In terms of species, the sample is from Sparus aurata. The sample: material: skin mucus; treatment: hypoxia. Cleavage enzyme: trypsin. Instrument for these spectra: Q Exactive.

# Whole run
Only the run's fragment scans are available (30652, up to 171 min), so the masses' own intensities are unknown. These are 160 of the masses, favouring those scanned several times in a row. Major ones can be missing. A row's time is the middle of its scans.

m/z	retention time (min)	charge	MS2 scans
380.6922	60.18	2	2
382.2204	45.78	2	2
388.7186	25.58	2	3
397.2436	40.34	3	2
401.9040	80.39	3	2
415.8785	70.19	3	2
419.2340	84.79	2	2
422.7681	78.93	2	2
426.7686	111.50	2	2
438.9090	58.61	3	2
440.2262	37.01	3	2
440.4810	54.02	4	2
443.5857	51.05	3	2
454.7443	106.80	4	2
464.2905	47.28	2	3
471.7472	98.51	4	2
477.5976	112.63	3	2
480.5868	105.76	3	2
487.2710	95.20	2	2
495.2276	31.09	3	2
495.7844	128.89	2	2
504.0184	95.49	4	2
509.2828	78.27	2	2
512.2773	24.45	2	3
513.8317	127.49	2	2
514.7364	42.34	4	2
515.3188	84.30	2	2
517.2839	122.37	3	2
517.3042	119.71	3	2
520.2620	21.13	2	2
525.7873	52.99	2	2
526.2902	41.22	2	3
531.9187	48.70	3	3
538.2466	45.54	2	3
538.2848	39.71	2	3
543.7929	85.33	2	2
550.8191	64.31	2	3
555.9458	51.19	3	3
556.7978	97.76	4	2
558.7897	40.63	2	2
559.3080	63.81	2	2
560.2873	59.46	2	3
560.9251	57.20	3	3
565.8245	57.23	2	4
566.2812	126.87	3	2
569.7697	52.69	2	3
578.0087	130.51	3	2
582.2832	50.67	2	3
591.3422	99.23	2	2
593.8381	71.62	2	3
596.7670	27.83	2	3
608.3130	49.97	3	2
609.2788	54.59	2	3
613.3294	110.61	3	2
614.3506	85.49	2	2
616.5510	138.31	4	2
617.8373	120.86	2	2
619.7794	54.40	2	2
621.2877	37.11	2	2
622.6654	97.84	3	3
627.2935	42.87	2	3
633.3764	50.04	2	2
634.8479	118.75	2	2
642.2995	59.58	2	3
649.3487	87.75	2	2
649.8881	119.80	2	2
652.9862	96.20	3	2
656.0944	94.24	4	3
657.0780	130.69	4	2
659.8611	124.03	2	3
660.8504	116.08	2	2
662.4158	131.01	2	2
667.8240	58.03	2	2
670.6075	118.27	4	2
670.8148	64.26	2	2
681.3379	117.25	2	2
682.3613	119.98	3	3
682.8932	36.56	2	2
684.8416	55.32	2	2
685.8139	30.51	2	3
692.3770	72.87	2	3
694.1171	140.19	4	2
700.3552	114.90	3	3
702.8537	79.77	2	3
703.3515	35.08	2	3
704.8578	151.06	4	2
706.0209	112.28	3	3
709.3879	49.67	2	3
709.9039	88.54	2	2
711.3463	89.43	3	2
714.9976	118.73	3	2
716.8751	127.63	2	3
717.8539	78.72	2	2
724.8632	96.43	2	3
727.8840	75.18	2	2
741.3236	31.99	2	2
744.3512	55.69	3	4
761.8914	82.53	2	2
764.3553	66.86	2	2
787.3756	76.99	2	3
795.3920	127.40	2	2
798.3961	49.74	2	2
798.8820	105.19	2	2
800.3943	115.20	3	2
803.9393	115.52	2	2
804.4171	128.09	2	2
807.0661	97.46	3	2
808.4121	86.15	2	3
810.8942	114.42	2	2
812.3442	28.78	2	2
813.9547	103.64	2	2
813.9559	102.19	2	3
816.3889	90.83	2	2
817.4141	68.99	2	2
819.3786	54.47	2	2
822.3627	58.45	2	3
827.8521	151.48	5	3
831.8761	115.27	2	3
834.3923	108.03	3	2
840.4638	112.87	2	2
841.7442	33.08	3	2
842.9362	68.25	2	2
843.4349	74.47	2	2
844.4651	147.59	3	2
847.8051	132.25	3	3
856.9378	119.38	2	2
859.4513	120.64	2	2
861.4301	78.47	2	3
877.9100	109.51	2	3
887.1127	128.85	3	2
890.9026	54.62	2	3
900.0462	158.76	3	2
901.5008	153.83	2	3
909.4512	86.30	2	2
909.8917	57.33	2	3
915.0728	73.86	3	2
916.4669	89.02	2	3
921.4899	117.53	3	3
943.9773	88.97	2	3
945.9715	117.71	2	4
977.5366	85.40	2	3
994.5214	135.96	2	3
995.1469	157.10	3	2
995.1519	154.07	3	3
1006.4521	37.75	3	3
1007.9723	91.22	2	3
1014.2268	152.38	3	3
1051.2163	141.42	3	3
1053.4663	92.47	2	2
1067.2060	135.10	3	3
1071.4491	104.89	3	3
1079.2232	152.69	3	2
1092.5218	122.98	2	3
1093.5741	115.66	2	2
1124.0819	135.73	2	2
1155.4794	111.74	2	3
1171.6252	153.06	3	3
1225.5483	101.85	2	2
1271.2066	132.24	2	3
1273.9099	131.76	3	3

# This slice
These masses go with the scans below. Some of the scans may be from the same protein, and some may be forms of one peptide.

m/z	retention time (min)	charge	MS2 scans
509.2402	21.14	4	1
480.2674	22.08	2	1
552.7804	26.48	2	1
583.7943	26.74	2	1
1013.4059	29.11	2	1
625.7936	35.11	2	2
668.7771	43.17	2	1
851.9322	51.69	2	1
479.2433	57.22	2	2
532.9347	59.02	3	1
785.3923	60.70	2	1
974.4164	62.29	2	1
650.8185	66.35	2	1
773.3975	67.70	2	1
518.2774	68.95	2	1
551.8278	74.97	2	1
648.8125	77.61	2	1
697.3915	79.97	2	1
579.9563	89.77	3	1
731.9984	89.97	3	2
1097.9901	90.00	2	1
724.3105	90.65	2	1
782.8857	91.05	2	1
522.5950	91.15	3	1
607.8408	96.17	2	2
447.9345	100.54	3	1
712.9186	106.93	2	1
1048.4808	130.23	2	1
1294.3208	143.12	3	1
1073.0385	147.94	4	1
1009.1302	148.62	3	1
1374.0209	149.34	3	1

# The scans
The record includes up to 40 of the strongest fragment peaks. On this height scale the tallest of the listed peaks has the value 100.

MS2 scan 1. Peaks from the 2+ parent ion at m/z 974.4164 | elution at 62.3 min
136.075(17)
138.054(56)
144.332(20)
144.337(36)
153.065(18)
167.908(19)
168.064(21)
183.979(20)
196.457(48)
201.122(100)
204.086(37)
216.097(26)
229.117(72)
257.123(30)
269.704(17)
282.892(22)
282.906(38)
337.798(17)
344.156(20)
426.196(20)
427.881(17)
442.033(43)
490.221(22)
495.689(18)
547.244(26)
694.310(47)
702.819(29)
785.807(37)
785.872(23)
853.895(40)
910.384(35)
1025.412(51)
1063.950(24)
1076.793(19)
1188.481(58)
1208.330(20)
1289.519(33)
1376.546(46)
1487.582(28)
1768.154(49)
Sequence: DISQQSTYDSEFGNDNK
Certainty: 0.99
Other contenders: none
From: Tripartite motif-containing protein 16-like (LOC115589545, A0A671UQ04)
Interpreted peaks:
136.075: Y immonium
201.122: a2+
216.097: int(SQ)
229.117: b2+
257.123: int(QQ)
344.156: int(SQQ)
426.196: b4-H2O+
490.221: y4+
547.244: y5+
694.310: y6+
910.384: y8+
1025.412: y9+
1188.481: y10+
1289.519: y11+
1376.546: y12+
1487.582: y13-NH3+

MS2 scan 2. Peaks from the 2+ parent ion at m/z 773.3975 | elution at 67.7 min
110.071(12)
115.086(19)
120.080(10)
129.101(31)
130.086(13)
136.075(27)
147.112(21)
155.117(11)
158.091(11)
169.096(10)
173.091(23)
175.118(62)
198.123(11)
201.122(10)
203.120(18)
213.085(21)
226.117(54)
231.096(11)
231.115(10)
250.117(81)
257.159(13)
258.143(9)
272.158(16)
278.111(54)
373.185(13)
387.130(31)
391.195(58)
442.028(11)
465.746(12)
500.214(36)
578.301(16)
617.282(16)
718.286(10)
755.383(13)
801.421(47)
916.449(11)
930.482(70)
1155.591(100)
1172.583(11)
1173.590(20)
Sequence: NYLPQPEQASSLAK
Certainty: 0.90
Other contenders: none
From: RNA binding motif protein 26 (RBM26, A0A671XUX3)
Interpreted peaks:
129.101: y1-H2O+
130.086: y1-NH3+
136.075: Y immonium
147.112: y1+
198.123: int(PQ-CO)
201.122: y2-NH3+
226.117: int(PQ)
250.117: a2+
272.158: int(SLA)
278.111: b2+
373.185: b3-H2O+
391.195: b3+
465.746: y9++
578.301: y11++
930.482: y9+
1155.591: y11+

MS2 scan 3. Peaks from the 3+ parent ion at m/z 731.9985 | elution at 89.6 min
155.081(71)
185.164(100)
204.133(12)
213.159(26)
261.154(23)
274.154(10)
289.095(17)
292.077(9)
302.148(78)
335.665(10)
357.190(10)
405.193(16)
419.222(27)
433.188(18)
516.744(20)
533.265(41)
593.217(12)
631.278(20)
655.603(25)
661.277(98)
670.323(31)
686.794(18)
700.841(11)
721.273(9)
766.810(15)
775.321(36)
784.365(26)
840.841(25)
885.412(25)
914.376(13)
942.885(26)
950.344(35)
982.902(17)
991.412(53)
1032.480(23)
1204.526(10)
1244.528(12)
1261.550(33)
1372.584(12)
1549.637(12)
Sequence: VIPGFMC(cam)QGGDFTNHNGTGGK
Certainty: 0.99
Other contenders: none
From: Peptidyl-prolyl cis-trans isomerase (LOC115592637, A0A671YJV0)
Interpreted peaks:
155.081: int(PG)
185.164: a2+
204.133: y2+
213.159: b2+
261.154: y3+
289.095: int(C(cam)Q)
292.077: int(MC(cam))
302.148: int(PGF)
335.665: y7++
419.222: y5+
433.188: int(PGFM)
516.744: y10++
533.265: y6+
593.217: int(PGFMC(cam))
631.278: y13++
661.277: y19+++
670.323: y7+
686.794: y14-NH3++
721.273: int(PGFMC(cam)Q)
766.810: y15-NH3++
775.321: y15++
784.365: y8+
840.841: y16++
885.412: y9+
914.376: y17++
942.885: y18++
982.902: y19-NH3++
991.412: y19++
1032.480: y10+
1204.526: y12+
1244.528: y13-NH3+
1261.550: y13+
1372.584: y14-NH3+
1549.637: y15+

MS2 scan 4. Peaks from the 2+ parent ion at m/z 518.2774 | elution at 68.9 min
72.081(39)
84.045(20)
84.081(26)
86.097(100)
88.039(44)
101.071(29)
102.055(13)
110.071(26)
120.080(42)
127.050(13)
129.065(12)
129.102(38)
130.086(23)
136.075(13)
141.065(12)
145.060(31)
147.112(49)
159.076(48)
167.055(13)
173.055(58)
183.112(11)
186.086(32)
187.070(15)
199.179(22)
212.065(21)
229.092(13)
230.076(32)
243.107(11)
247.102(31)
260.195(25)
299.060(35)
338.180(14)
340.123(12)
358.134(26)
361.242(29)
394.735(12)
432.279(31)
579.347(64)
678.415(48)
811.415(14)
Sequence: DGGQVFATLK
Certainty: 0.99
Other contenders: none
From: Proteasome subunit beta (PSMB9, A0A671XE06)
Interpreted peaks:
72.081: V immonium
84.045: Q-NH3 immonium
84.081: K-NH3 immonium
86.097: L/I immonium
88.039: a1+
101.071: Q immonium
120.080: F immonium
129.102: y1-H2O+
130.086: y1-NH3+
145.060: a2+
147.112: y1+
173.055: b2+
186.086: int(GQ)
212.065: b3-H2O+
230.076: b3+
243.107: int(GGQ)
260.195: y2+
340.123: b4-H2O+
358.134: b4+
361.242: y3+
394.735: y7-H2O++
432.279: y4+
579.347: y5+
678.415: y6+

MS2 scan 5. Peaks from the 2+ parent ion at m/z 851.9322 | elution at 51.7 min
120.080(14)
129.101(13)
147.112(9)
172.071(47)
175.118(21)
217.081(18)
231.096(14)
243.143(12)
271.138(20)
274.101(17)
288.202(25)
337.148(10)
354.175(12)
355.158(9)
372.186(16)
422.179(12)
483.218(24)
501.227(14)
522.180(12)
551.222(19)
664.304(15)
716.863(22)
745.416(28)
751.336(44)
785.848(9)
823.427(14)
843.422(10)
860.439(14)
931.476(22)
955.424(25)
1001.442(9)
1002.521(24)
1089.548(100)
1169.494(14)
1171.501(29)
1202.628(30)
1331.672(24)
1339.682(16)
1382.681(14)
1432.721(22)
Sequence: GNVTEISAADKAEELR
Certainty: 0.99
Other contenders: none
From: Xaa-Pro aminopeptidase 1 (XPNPEP1, A0A671WIK1)
Interpreted peaks:
172.071: b2+
175.118: y1+
231.096: int(TE)
243.143: a3+
271.138: b3+
288.202: y2+
354.175: b4-H2O+
355.158: b4-NH3+
372.186: b4+
483.218: b5-H2O+
501.227: b5+
716.863: y13++
745.416: y6+
843.422: b9+
860.439: y7+
931.476: y8+
1002.521: y9+
1089.548: y10+
1202.628: y11+
1331.672: y12+
1432.721: y13+

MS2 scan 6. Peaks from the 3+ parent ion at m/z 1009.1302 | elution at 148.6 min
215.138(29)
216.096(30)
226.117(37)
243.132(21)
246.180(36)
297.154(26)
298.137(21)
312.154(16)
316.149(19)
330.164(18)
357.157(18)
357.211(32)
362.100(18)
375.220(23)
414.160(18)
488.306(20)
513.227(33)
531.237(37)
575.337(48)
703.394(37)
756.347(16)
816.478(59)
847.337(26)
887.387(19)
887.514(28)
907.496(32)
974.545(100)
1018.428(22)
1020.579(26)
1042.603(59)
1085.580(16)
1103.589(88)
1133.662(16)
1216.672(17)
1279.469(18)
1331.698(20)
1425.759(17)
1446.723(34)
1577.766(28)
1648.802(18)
Sequence: VSQSEPQMMSSNAAMDDLESALQSLEVK
Certainty: 0.99
Other contenders: none
From: FERM domain containing kindlin 3b (FERMT3, A0A671WZP5)
Interpreted peaks:
215.138: int(LE-CO)
216.096: int(SQ)
226.117: int(PQ)
243.132: int(LE)
246.180: y2+
297.154: b3-H2O+
298.137: b3-NH3+
312.154: int(LES-H2O)
330.164: int(LES)
357.157: int(PQM)
357.211: y3-H2O+
362.100: int(MDD)
375.220: y3+
488.306: y4+
513.227: b5-H2O+
531.237: b5+
575.337: y5+
703.394: y6+
756.347: b7+
816.478: y7+
887.387: b8+
887.514: y8+
974.545: y9+
1018.428: b9+
1085.580: y10-H2O+
1103.589: y10+
1216.672: y11+
1331.698: y12+
1446.723: y13+
1577.766: y14+
1648.802: y15+

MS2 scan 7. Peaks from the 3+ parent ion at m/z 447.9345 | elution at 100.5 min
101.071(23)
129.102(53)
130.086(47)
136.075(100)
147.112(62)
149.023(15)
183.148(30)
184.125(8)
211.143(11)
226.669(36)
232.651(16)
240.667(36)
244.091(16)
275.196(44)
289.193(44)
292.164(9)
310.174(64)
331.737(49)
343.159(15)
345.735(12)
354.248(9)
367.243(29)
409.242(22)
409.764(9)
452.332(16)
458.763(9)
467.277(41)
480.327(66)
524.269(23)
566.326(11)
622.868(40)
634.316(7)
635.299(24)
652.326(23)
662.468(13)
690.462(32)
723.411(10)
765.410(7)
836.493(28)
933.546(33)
Sequence: unassigned

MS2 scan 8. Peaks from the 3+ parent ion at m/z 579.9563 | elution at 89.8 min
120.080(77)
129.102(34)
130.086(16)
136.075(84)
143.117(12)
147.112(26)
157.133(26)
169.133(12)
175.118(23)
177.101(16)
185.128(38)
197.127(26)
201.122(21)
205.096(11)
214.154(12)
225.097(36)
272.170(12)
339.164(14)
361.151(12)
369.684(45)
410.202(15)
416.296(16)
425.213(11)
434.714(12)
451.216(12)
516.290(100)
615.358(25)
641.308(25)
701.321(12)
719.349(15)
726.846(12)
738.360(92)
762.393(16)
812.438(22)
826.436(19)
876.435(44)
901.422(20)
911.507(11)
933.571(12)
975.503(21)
Sequence: QLGGAYFVYPGASHNR picked at isotope +1
Certainty: 0.90
Other contenders: none
From: HD domain-containing protein (LOC115585100, A0A671W541)
Interpreted peaks:
120.080: F immonium
136.075: Y immonium
175.118: y1+
214.154: a2+
225.097: int(SH)
339.164: b4-NH3+
369.684: y7++
410.202: b5-NH3+
451.216: y8++
641.308: y6+
719.349: b7-H2O+
738.360: y7+
901.422: y8+

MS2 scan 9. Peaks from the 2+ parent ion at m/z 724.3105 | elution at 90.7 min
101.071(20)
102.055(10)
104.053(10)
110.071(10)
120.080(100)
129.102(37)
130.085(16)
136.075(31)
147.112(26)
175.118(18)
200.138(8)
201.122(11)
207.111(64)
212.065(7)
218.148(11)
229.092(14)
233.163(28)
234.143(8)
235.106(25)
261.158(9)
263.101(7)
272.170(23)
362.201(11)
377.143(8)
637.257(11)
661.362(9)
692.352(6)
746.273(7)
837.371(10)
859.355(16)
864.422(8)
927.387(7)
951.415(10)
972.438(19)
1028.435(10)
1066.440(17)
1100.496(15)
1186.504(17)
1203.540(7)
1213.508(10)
Sequence: SFFDNLSC(cam)DGASK
Certainty: 0.99
Other contenders: none
From: LSM14A mRNA processing body assembly factor b (LSM14A, A0A671XC18)
Interpreted peaks:
120.080: F immonium
129.102: y1-H2O+
130.085: y1-NH3+
147.112: y1+
201.122: int(LS)
207.111: a2+
234.143: y2+
235.106: b2+
263.101: int(FD)
362.201: y4+
377.143: int(FDN)
637.257: y6+
837.371: y8+
951.415: y9+
1066.440: y10+
1213.508: y11+

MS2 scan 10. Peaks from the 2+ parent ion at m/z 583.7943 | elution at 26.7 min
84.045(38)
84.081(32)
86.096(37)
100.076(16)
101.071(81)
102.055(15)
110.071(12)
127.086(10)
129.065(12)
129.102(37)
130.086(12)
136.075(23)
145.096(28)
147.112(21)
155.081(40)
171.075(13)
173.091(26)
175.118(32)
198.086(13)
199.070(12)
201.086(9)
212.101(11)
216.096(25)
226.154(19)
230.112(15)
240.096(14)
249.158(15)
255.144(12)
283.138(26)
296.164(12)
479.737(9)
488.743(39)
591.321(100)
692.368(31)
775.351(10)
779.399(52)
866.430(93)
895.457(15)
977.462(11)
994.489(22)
Sequence: ATQSSTPTAFR
Certainty: 0.99
Other contenders: none
From: DNA-damage inducible protein 2 (DDI2, A0A671WG76)
Interpreted peaks:
84.045: Q-NH3 immonium
101.071: Q immonium
145.096: a2+
155.081: b2-H2O+
173.091: b2+
175.118: y1+
198.086: int(QS-H2O)
212.101: int(TQ-H2O)
216.096: int(QS)
230.112: int(TQ)
283.138: b3-H2O+
296.164: y5++
488.743: y9-H2O++
591.321: y5+
692.368: y6+
779.399: y7+
866.430: y8+
977.462: y9-NH3+
994.489: y9+

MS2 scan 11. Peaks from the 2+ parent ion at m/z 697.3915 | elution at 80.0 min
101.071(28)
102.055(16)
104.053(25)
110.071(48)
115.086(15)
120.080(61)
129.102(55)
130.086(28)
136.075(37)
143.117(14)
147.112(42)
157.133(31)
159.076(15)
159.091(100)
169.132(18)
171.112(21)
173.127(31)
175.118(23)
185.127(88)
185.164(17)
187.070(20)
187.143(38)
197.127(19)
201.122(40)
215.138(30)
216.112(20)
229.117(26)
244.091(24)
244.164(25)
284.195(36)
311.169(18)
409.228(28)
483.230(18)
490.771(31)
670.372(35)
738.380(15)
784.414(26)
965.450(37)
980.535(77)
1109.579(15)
Sequence: no confident match

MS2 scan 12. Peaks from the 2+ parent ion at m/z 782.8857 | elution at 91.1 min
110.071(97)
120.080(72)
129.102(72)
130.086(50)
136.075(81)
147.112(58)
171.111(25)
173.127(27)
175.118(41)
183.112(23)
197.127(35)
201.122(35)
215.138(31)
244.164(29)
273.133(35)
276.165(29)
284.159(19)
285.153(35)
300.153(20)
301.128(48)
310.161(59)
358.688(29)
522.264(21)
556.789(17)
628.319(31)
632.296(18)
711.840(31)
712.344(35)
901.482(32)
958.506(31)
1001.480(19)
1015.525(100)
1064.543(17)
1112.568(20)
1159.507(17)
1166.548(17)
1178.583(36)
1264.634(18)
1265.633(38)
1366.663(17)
Sequence: HYNAELESVDFIK
Certainty: 0.60
Other contenders: something unlisted (prob. 0.40)
From: a variant or close relative of Serpin B6 (LOC115569725, A0A671Z396), if the peptide is right
Interpreted peaks:
110.071: H immonium
120.080: F immonium
129.102: y1-H2O+
130.086: y1-NH3+
136.075: Y immonium
147.112: y1+
273.133: a2+
301.128: b2+
1264.634: y11+

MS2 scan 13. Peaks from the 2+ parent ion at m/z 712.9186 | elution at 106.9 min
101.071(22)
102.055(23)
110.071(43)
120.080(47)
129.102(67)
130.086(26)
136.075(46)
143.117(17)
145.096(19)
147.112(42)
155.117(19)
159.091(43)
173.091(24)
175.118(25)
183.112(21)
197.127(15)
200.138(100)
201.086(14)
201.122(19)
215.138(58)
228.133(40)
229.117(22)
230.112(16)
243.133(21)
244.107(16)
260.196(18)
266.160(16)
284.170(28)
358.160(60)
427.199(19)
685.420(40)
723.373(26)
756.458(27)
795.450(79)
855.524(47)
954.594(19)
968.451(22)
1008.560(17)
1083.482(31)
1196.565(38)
Sequence: LEDLVVAPAGVTLK
Certainty: 0.99
Other contenders: none
From: Inosine-5'-monophosphate dehydrogenase (IMPDH2, A0A671YW46)
Interpreted peaks:
102.055: E immonium
129.102: y1-H2O+
130.086: y1-NH3+
147.112: y1+
215.138: a2+
243.133: b2+
260.196: y2+
358.160: b3+
685.420: y7+
756.458: y8+
855.524: y9+
954.594: y10+
Probably co-isolated: NILDNMANVTYR (2+, m/z 712.35): y1+ 175.118, b2+ 228.133, y6+ 723.373, y8+ 968.451, y9+ 1083.482, y10+ 1196.565

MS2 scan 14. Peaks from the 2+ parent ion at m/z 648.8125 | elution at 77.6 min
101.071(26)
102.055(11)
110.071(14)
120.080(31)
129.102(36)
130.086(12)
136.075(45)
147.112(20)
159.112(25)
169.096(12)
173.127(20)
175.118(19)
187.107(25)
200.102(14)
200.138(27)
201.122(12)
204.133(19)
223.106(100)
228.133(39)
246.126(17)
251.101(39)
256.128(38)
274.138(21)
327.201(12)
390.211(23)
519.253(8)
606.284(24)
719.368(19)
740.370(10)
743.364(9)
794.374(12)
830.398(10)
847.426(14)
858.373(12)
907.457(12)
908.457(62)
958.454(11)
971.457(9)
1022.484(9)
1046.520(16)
Sequence: SYAQQLSEWGK
Certainty: 0.99
Other contenders: none
From: Protein kinase C and casein kinase substrate in neurons 2 (PACSIN2, A0A671VY08)
Interpreted peaks:
101.071: Q immonium
102.055: E immonium
129.102: y1-H2O+
130.086: y1-NH3+
136.075: Y immonium
147.112: y1+
173.127: int(LS-CO)
187.107: y2-NH3+
200.102: int(AQ)
201.122: int(LS)
204.133: y2+
223.106: a2+
251.101: b2+
390.211: y3+
519.253: y4+
606.284: y5+
719.368: y6+
830.398: y7-NH3+
847.426: y7+
958.454: y8-NH3+
1046.520: y9+

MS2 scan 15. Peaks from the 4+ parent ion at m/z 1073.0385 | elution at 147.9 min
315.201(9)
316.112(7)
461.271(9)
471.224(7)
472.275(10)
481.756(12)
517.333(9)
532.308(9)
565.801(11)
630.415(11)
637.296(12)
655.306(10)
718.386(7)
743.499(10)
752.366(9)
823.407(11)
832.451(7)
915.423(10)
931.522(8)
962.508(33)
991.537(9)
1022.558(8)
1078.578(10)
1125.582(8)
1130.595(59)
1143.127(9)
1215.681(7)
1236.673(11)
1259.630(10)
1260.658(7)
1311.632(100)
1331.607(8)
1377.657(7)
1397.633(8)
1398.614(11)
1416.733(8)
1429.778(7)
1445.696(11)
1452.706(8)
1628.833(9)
Sequence: YYGTVAPYPNFNASSDASVLQTAINSKDVEEDVIISVLAK
Certainty: 0.90
Other contenders: none
From: Annexin (LOC115592787, A0A671XRZ8)
Interpreted peaks:
517.333: y5+
630.415: y6+
637.296: b6-H2O+
655.306: b6+
743.499: y7+
752.366: b7+
915.423: b8+
1022.558: y19++
1125.582: y32+++
1143.127: y21++
1215.681: y11+
1429.778: y13+

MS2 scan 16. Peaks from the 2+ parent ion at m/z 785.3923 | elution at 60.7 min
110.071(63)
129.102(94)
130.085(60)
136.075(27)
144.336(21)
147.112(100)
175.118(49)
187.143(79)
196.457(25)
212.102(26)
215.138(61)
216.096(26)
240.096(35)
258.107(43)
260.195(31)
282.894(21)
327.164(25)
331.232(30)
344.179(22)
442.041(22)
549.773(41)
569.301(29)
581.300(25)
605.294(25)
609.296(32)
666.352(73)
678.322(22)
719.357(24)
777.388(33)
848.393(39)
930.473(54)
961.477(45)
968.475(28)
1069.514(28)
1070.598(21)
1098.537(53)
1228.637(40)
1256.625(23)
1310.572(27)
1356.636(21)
Sequence: TIEQHIESEGDALK
Certainty: 0.99
Other contenders: none
From: AIG1-type G domain-containing protein (A0A671U0M7)
Interpreted peaks:
110.071: H immonium
129.102: y1-H2O+
130.085: y1-NH3+
147.112: y1+
187.143: a2+
215.138: b2+
240.096: int(EQ-H2O)
258.107: int(EQ)
260.195: y2+
331.232: y3+
344.179: b3+
549.773: y10++
581.300: a5+
605.294: y11-NH3++
609.296: b5+
678.322: y12++
719.357: y7+
848.393: y8+
961.477: y9+
1098.537: y10+
1310.572: b12+

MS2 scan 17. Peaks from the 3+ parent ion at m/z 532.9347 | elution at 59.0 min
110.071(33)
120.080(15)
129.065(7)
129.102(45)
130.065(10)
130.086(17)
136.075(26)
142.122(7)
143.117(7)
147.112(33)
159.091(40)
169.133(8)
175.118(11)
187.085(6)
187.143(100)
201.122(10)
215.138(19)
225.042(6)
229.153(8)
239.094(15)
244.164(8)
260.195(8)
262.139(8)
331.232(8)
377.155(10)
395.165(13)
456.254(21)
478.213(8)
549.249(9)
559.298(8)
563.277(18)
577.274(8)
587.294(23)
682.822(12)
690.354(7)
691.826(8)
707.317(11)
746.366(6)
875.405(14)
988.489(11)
Sequence: TIEQHIENEGDALK
Certainty: 0.99
Other contenders: none
From: a variant or close relative of AIG1-type G domain-containing protein (A0A671U0M7)
Interpreted peaks:
110.071: H immonium
129.102: y1-H2O+
130.086: y1-NH3+
147.112: y1+
187.143: a2+
215.138: b2+
260.195: y2+
331.232: y3+
377.155: int(EQH-H2O)
395.165: int(EQH)
563.277: y10++
682.822: y12-H2O++
691.826: y12++
746.366: y7+
875.405: y8+
988.489: y9+

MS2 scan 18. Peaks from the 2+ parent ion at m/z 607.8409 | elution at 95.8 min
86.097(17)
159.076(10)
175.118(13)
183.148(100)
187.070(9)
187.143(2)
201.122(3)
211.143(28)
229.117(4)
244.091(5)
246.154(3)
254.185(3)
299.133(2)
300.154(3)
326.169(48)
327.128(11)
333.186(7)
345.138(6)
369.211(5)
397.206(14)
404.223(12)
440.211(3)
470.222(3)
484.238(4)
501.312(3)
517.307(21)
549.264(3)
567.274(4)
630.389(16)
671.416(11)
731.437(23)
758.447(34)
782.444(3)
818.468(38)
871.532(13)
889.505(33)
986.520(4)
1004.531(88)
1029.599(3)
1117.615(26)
Sequence: unidentified
A peptide near this m/z would explain some peaks: DAGTISGLNVLR (2+, m/z 608.34): y1+ 175.118, b2+ 187.070, b3+ 244.091, b4+ 345.138, y4+ 501.312, y6+ 671.416, y7+ 758.447, y8+ 871.532, y10+ 1029.599

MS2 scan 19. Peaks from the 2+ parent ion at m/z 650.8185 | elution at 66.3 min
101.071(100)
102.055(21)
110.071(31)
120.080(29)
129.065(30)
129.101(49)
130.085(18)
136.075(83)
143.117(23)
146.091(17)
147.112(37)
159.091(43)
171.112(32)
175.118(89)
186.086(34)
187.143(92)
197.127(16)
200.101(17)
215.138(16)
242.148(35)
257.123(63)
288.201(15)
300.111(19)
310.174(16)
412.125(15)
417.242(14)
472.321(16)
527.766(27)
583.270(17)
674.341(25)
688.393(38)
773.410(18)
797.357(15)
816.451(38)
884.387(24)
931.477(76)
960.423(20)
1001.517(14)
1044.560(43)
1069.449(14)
Sequence: C(pyrocam)REVVGAELER
Certainty: 0.75
Other contenders: something unlisted (prob. 0.25)
From: Xaa-Pro aminopeptidase 1 (XPNPEP1, A0A671WIK1), if the peptide is right
Interpreted peaks:
102.055: E immonium
175.118: y1+
300.111: b2+
412.125: b3-NH3+
417.242: y3+
674.341: y6+
773.410: y7+
884.387: b8+
1001.517: y9+

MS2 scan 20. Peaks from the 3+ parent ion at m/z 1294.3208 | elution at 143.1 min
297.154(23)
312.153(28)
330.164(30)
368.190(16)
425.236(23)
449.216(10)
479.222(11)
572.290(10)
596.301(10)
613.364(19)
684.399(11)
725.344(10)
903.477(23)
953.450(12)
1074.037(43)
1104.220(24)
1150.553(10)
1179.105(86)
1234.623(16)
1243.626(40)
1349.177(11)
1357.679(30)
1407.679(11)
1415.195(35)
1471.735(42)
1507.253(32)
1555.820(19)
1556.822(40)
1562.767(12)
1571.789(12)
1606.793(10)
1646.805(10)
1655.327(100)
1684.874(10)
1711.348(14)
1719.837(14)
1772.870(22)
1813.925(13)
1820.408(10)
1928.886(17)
Sequence: EISIEPAQALDEVEPLPEDC(cam)YTRPISLPEVTTLR
Certainty: 0.90
Other contenders: none
From: Dynactin subunit 4 (DCTN4, A0A671U0D3)
Interpreted peaks:
297.154: int(PAQ)
312.153: b3-H2O+
330.164: b3+
368.190: int(PAQA)
425.236: b4-H2O+
572.290: b5+
596.301: int(PAQALD)
903.477: y15++
1074.037: y18++
1150.553: b11-NH3+
1179.105: y20++
1234.623: y21-H2O++
1243.626: y21++
1349.177: y23-NH3++
1357.679: y23++
1415.195: y24++
1471.735: y25++
1507.253: y26++
1562.767: y27-NH3++
1606.793: y28++
1655.327: y29++
1711.348: y30-NH3++
1719.837: y30++
1813.925: b17-H2O+

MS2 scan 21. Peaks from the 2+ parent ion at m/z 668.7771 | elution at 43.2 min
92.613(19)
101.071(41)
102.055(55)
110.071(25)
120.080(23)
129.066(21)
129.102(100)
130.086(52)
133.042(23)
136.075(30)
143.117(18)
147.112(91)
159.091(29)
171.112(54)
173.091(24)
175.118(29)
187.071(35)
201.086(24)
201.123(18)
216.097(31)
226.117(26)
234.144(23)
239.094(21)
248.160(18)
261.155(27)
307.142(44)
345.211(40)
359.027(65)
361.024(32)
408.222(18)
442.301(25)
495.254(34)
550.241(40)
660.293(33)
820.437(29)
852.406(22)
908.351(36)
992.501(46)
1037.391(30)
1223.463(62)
Sequence: IGEEDDQGWC(cam)K
Certainty: 0.99
Other contenders: none
From: Protein kinase C and casein kinase substrate in neurons 2 (PACSIN2, A0A671VY08)
Interpreted peaks:
101.071: Q immonium
102.055: E immonium
129.102: y1-H2O+
130.086: y1-NH3+
133.042: C(cam) immonium
143.117: a2+
147.112: y1+
159.091: W immonium
171.112: b2+
307.142: y2+
550.241: y4+
908.351: y7+
1037.391: y8+
1223.463: y10+

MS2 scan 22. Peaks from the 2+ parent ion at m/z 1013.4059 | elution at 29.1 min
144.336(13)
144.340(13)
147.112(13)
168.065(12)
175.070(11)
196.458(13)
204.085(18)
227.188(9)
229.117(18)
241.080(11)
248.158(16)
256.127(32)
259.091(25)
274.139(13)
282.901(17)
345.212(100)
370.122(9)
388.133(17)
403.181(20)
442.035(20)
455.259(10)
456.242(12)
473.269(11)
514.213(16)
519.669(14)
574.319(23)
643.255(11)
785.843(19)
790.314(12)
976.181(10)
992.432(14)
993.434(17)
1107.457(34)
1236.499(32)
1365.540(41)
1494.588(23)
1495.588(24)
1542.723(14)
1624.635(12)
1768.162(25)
Sequence: SSVEEEEEDC(cam)EETQPTK
Certainty: 0.99
Other contenders: none
From: Ubiquitin carboxyl-terminal hydrolase 15 (USP15, A0A671TSP2)
Interpreted peaks:
147.112: y1+
175.070: b2+
229.117: int(VE)
241.080: int(EE-H2O)
248.158: y2+
256.127: b3-H2O+
259.091: int(EE)
274.139: b3+
345.212: y3+
370.122: int(EEE-H2O)
388.133: int(EEE)
403.181: b4+
455.259: y4-H2O+
456.242: y4-NH3+
473.269: y4+
514.213: b5-H2O+
574.319: y5+
643.255: b6-H2O+
790.314: b7+
992.432: y8+
1107.457: y9+
1236.499: y10+
1365.540: y11+
1494.588: y12+
1495.588: y12+ M+1

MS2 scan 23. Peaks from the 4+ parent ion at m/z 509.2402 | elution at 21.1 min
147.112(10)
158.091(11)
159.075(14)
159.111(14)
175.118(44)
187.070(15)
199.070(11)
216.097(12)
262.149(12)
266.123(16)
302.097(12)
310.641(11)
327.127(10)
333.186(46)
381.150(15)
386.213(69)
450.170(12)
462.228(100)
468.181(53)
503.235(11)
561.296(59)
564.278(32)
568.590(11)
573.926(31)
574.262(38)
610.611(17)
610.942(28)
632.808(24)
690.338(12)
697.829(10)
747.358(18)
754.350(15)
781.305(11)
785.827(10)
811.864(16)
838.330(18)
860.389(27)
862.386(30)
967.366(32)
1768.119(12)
Sequence: VSQPDNEHGAVENRDPNR
Certainty: 0.90
Other contenders: none
From: LSM14A mRNA processing body assembly factor b (LSM14A, A0A671XC18)
Interpreted peaks:
158.091: y1-NH3+
159.111: a2+
175.118: y1+
266.123: int(HGA)
327.127: int(PDN)
381.150: int(NEH)
386.213: y3+
503.235: y13+++
564.278: y10++
573.926: y15+++
574.262: y15+++ M+1
632.808: y11++
754.350: y13++
811.864: y14++
860.389: y15++

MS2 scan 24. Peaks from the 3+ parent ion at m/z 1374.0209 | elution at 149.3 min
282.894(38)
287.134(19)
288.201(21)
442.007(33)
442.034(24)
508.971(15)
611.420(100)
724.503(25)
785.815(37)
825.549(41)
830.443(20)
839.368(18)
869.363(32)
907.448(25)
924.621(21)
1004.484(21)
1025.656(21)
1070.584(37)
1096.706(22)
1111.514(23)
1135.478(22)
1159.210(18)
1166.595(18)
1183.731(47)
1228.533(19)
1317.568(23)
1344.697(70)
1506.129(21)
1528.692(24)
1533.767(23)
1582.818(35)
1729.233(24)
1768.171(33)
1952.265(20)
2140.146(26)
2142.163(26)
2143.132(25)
Sequence: DVAGEAYYPLLEDEQSSLPQSNSSNELSATVTLPLIIR
Certainty: 0.90
Other contenders: none
From: TBC domain-containing protein kinase-like protein (TBCK, A0A671X5P8)
Interpreted peaks:
288.201: y2+
611.420: y5+
724.503: y6+
825.549: y7+
869.363: b8+
924.621: y8+
1025.656: y9+
1070.584: y20++
1096.706: y10+
1183.731: y11+
2140.146: y20+

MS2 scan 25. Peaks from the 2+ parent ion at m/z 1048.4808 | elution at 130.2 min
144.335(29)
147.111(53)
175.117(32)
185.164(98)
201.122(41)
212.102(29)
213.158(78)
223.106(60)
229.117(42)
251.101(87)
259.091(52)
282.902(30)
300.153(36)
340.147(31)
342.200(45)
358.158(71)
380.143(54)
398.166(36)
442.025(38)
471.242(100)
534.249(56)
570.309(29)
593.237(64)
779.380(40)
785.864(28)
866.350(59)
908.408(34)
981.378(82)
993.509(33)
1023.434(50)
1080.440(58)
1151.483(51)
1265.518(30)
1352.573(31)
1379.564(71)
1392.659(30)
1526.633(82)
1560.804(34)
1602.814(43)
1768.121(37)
Sequence: LVEEVFNNAVDC(cam)LSDEDK
Certainty: 0.99
Other contenders: none
From: Exosome RNA helicase MTR4 (MTREX, A0A671V4T6)
Interpreted peaks:
147.111: y1+
185.164: a2+
201.122: int(LS)
213.158: b2+
229.117: int(VE)
259.091: int(EE)
340.147: int(VEE-H2O)
342.200: b3+
358.158: int(VEE)
471.242: b4+
570.309: b5+
593.237: y5+
866.350: y7+
981.378: y8+
1080.440: y9+
1151.483: y10+
1265.518: y11+
1379.564: y12+
1526.633: y13+

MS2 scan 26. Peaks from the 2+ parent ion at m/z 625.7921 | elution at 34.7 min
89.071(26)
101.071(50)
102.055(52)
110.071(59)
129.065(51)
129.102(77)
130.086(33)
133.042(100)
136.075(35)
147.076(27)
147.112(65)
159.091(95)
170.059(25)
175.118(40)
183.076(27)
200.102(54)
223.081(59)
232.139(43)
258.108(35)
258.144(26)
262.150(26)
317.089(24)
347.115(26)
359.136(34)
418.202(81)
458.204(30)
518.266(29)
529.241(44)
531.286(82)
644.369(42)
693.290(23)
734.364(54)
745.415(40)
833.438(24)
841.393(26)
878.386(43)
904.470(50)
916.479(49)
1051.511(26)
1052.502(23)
Sequence: SSC(cam)GNTILGEGR
Certainty: 0.99
Other contenders: none
From: AIG1-type G domain-containing protein (A0A671U0M7)
Interpreted peaks:
102.055: E immonium
133.042: C(cam) immonium
147.076: a2+
175.118: y1+
232.139: y2+
317.089: b3-H2O+
418.202: y4+
531.286: y5+
644.369: y6+
745.415: y7+
916.479: y9+

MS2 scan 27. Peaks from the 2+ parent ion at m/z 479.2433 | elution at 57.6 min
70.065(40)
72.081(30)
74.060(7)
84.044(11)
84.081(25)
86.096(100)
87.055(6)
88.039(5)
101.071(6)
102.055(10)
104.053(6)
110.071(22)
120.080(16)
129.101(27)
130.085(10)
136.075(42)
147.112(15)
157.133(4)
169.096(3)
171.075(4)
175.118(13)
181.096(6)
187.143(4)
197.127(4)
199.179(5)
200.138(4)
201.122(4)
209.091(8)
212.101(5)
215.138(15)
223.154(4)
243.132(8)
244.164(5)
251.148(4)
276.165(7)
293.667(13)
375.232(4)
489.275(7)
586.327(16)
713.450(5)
Sequence: (pyro)-QPYPNVTR
Certainty: 0.99
Other contenders: none
From: Eukaryotic translation elongation factor 1 gamma (EEF1G, A0A671VRJ6)
Interpreted peaks:
70.065: P immonium
72.081: V immonium
74.060: T immonium
84.044: a1+
87.055: N immonium
101.071: Q immonium
136.075: Y immonium
175.118: y1+
181.096: a2+
209.091: b2+
276.165: y2+
293.667: y5++
375.232: y3+
489.275: y4+
586.327: y5+

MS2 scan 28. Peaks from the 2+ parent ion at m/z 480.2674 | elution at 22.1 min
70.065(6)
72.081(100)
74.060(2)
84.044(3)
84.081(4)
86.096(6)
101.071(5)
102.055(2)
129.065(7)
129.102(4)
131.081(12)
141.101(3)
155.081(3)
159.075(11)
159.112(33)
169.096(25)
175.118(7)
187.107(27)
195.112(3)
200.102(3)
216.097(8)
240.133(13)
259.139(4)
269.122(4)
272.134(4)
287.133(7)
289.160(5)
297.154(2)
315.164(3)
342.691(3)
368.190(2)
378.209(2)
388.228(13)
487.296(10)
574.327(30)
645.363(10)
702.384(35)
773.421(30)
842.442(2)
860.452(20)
Sequence: VSAGASVVNR
Certainty: 0.99
Other contenders: none
From: Proteasome subunit beta (PSMB9, A0A671XE06)
Interpreted peaks:
72.081: V immonium
101.071: int(AG-CO)
129.065: int(AG)
131.081: int(SA-CO)
159.075: int(SA)
159.112: a2+
169.096: b2-H2O+
175.118: y1+
187.107: b2+
200.102: int(AGA)
216.097: int(SAG)
240.133: b3-H2O+
272.134: y2-NH3+
287.133: int(SAGA)
289.160: y2+
297.154: b4-H2O+
315.164: b4+
342.691: y7-H2O++
368.190: b5-H2O+
378.209: y8-H2O++
388.228: y3+
487.296: y4+
574.327: y5+
645.363: y6+
702.384: y7+
773.421: y8+
842.442: y9-H2O+
860.452: y9+

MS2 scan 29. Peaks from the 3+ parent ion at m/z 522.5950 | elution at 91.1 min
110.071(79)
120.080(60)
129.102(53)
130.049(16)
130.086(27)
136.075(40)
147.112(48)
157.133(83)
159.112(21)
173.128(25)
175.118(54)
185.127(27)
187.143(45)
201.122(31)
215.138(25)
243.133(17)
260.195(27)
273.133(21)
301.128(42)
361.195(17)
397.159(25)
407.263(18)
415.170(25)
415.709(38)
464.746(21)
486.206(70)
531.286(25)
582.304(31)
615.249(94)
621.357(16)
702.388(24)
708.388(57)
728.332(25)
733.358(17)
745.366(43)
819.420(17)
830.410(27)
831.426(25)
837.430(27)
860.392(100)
Sequence: HYNAELESVDFIK picked at isotope +1
Certainty: 0.99
Other contenders: none
From: a variant or close relative of Serpin B6 (LOC115569725, A0A671Z396)
Interpreted peaks:
110.071: H immonium
120.080: F immonium
129.102: y1-H2O+
130.086: y1-NH3+
136.075: Y immonium
147.112: y1+
215.138: int(EL-CO)
243.133: int(EL)
260.195: y2+
273.133: a2+
301.128: b2+
397.159: b3-H2O+
407.263: y3+
415.170: b3+
486.206: b4+
615.249: b5+
621.357: y5+
708.388: y6+
728.332: b6+
819.420: y7-H2O+
837.430: y7+

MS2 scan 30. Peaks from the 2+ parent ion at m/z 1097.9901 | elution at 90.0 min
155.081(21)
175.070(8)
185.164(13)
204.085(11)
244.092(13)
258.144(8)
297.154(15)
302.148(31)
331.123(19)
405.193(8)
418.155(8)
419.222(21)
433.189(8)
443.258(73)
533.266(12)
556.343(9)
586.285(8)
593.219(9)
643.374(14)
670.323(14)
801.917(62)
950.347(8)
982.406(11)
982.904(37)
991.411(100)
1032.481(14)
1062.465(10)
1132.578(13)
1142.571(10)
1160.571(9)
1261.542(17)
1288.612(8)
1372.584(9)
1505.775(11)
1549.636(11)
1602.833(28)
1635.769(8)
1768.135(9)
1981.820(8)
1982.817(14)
Sequence: VIPGFMC(cam)QGGDFTNHNGTGGK picked at isotope +1
Certainty: 0.90
Other contenders: none
From: Peptidyl-prolyl cis-trans isomerase (LOC115592637, A0A671YJV0)
Interpreted peaks:
185.164: a2+
302.148: int(PGF)
419.222: y5+
433.189: int(PGFM)
533.266: y6+
593.219: int(PGFMC(cam))
670.323: y7+
982.406: y19-H2O++
982.904: y19-NH3++
991.411: y19++
1032.481: y10+
1261.542: y13+
1372.584: y14-NH3+
1549.636: y15+
1981.820: y19+
1982.817: y19+ M+1

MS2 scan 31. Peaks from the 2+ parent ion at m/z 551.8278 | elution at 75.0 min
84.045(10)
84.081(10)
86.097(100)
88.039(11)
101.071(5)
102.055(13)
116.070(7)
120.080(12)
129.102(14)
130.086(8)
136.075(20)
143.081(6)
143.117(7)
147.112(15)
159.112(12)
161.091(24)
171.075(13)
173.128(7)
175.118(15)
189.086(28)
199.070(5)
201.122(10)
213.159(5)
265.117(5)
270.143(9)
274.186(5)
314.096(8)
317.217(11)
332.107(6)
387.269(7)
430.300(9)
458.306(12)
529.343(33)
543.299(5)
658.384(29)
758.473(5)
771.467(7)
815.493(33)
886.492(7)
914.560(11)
Sequence: TSVGNTILGIK
Certainty: 0.99
Other contenders: none
From: AIG1-type G domain-containing protein (A0A671U0M7)
Interpreted peaks:
84.081: K-NH3 immonium
86.097: L/I immonium
129.102: y1-H2O+
130.086: y1-NH3+
147.112: y1+
161.091: a2+
171.075: b2-H2O+
189.086: b2+
270.143: b3-H2O+
317.217: y3+
430.300: y4+
758.473: y7+
815.493: y8+
914.560: y9+
Probably co-isolated: ESDLEAALVR (2+, m/z 551.79): y1+ 175.118, y2+ 274.186, b3+ 332.107, y3+ 387.269, y4+ 458.306, y5+ 529.343, y6+ 658.384, y7+ 771.467, y8+ 886.492

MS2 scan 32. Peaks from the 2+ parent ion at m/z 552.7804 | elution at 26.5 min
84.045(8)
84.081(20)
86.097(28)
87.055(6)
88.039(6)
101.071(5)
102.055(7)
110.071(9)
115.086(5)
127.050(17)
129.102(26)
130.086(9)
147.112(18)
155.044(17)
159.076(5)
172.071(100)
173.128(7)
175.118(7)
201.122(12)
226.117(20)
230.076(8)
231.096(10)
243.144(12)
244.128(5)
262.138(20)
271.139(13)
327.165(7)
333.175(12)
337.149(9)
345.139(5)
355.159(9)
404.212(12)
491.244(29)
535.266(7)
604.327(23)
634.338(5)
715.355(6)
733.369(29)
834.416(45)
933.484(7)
Against scan 5, this peptide measures about 598.30 Da lighter. The peaks in common include that scan's b2+ and b3+. Shifted by that mass: that scan's y6+ to 147.112 (y1+ here), y7+ to 262.138 (y2+ here), y8+ to 333.175 (y3+ here), y9+ to 404.212 (y4+ here), y10+ to 491.244 (y5+ here).
Sequence: GNVTEISAADK
Certainty: 0.99
Other contenders: none
From: Xaa-Pro aminopeptidase 1 (XPNPEP1, A0A671WIK1)
Interpreted peaks:
84.045: E-H2O immonium
84.081: K-NH3 immonium
86.097: L/I immonium
87.055: N immonium
88.039: D immonium
102.055: E immonium
129.102: y1-H2O+
130.086: y1-NH3+
147.112: y1+
155.044: b2-NH3+
159.076: int(SA)
172.071: b2+
173.128: int(VT-CO)
201.122: int(VT)
231.096: int(TE)
243.144: a3+
244.128: y2-H2O+
262.138: y2+
271.139: b3+
333.175: y3+
345.139: int(SAAD)
355.159: b4-NH3+
404.212: y4+
491.244: y5+
604.327: y6+
715.355: y7-H2O+
733.369: y7+
834.416: y8+
933.484: y9+

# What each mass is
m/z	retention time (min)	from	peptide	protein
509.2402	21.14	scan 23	VSQPDNEHGAVENRDPNR	LSM14A
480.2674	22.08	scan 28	VSAGASVVNR	PSMB9
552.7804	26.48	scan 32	GNVTEISAADK	XPNPEP1
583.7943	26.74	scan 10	ATQSSTPTAFR	DDI2
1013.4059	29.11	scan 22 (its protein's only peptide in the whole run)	SSVEEEEEDC(cam)EETQPTK	USP15 (rests on one peptide)
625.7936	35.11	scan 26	SSC(cam)GNTILGEGR	AIG1-type G domain-containing protein (A0A671U0M7)
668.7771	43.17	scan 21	IGEEDDQGWC(cam)K	PACSIN2
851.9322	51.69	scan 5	GNVTEISAADKAEELR	XPNPEP1
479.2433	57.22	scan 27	(pyro)-QPYPNVTR	EEF1G
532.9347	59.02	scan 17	TIEQHIENEGDALK	a variant or close relative of AIG1-type G domain-containing protein (A0A671U0M7)
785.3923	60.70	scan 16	TIEQHIESEGDALK	AIG1-type G domain-containing protein (A0A671U0M7)
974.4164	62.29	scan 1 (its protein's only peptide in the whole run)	DISQQSTYDSEFGNDNK	Tripartite motif-containing protein 16-like (A0A671UQ04) (rests on one peptide)
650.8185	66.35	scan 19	C(pyrocam)REVVGAELER (uncertain)	XPNPEP1, if the peptide is right
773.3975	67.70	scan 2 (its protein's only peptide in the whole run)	NYLPQPEQASSLAK	RBM26 (rests on one peptide)
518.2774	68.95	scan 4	DGGQVFATLK	PSMB9
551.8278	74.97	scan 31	TSVGNTILGIK	AIG1-type G domain-containing protein (A0A671U0M7)
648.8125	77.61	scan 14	SYAQQLSEWGK	PACSIN2
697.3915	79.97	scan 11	unassigned	-
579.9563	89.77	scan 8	QLGGAYFVYPGASHNR picked at isotope +1	HD domain-containing protein (A0A671W541)
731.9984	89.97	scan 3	VIPGFMC(cam)QGGDFTNHNGTGGK	Peptidyl-prolyl cis-trans isomerase (A0A671YJV0)
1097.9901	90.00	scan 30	VIPGFMC(cam)QGGDFTNHNGTGGK picked at isotope +1	Peptidyl-prolyl cis-trans isomerase (A0A671YJV0)
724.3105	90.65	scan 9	SFFDNLSC(cam)DGASK	LSM14A
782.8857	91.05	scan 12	HYNAELESVDFIK (uncertain)	a variant or close relative of Serpin B6 (A0A671Z396), if the peptide is right
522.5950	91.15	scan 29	HYNAELESVDFIK picked at isotope +1	a variant or close relative of Serpin B6 (A0A671Z396)
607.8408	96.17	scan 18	unassigned	-
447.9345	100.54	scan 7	unassigned	-
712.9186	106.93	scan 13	LEDLVVAPAGVTLK	IMPDH2
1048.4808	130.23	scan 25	LVEEVFNNAVDC(cam)LSDEDK	MTREX
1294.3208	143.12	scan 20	EISIEPAQALDEVEPLPEDC(cam)YTRPISLPEVTTLR	DCTN4
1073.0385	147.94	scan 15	YYGTVAPYPNFNASSDASVLQTAINSKDVEEDVIISVLAK	Annexin (A0A671XRZ8)
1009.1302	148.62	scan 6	VSQSEPQMMSSNAAMDDLESALQSLEVK	FERMT3
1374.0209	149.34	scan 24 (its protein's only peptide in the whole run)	DVAGEAYYPLLEDEQSSLPQSNSSNELSATVTLPLIIR	TBCK (rests on one peptide)

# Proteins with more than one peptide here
- Scans 4 and 28: 2 peptides of Proteasome subunit beta (PSMB9, A0A671XE06). These scans cover residues 38-47 and 125-134 of its 217 residues.
- Scans 5 and 32: 2 peptides of Xaa-Pro aminopeptidase 1 (XPNPEP1, A0A671WIK1). These scans cover residues 452-467 of its 717 residues. Scan 19 may belong here too.
- Scans 9 and 23: 2 peptides of LSM14A mRNA processing body assembly factor b (LSM14A, A0A671XC18). These scans cover residues 221-238 and 335-347 of its 442 residues.
- Scans 14 and 21: 2 peptides of Protein kinase C and casein kinase substrate in neurons 2 (PACSIN2, A0A671VY08). These scans cover residues 53-63 and 478-488 of its 508 residues.
- Scans 16, 17, 26 and 31: 4 peptides of AIG1-type G domain-containing protein (A0A671U0M7) or of its close relatives.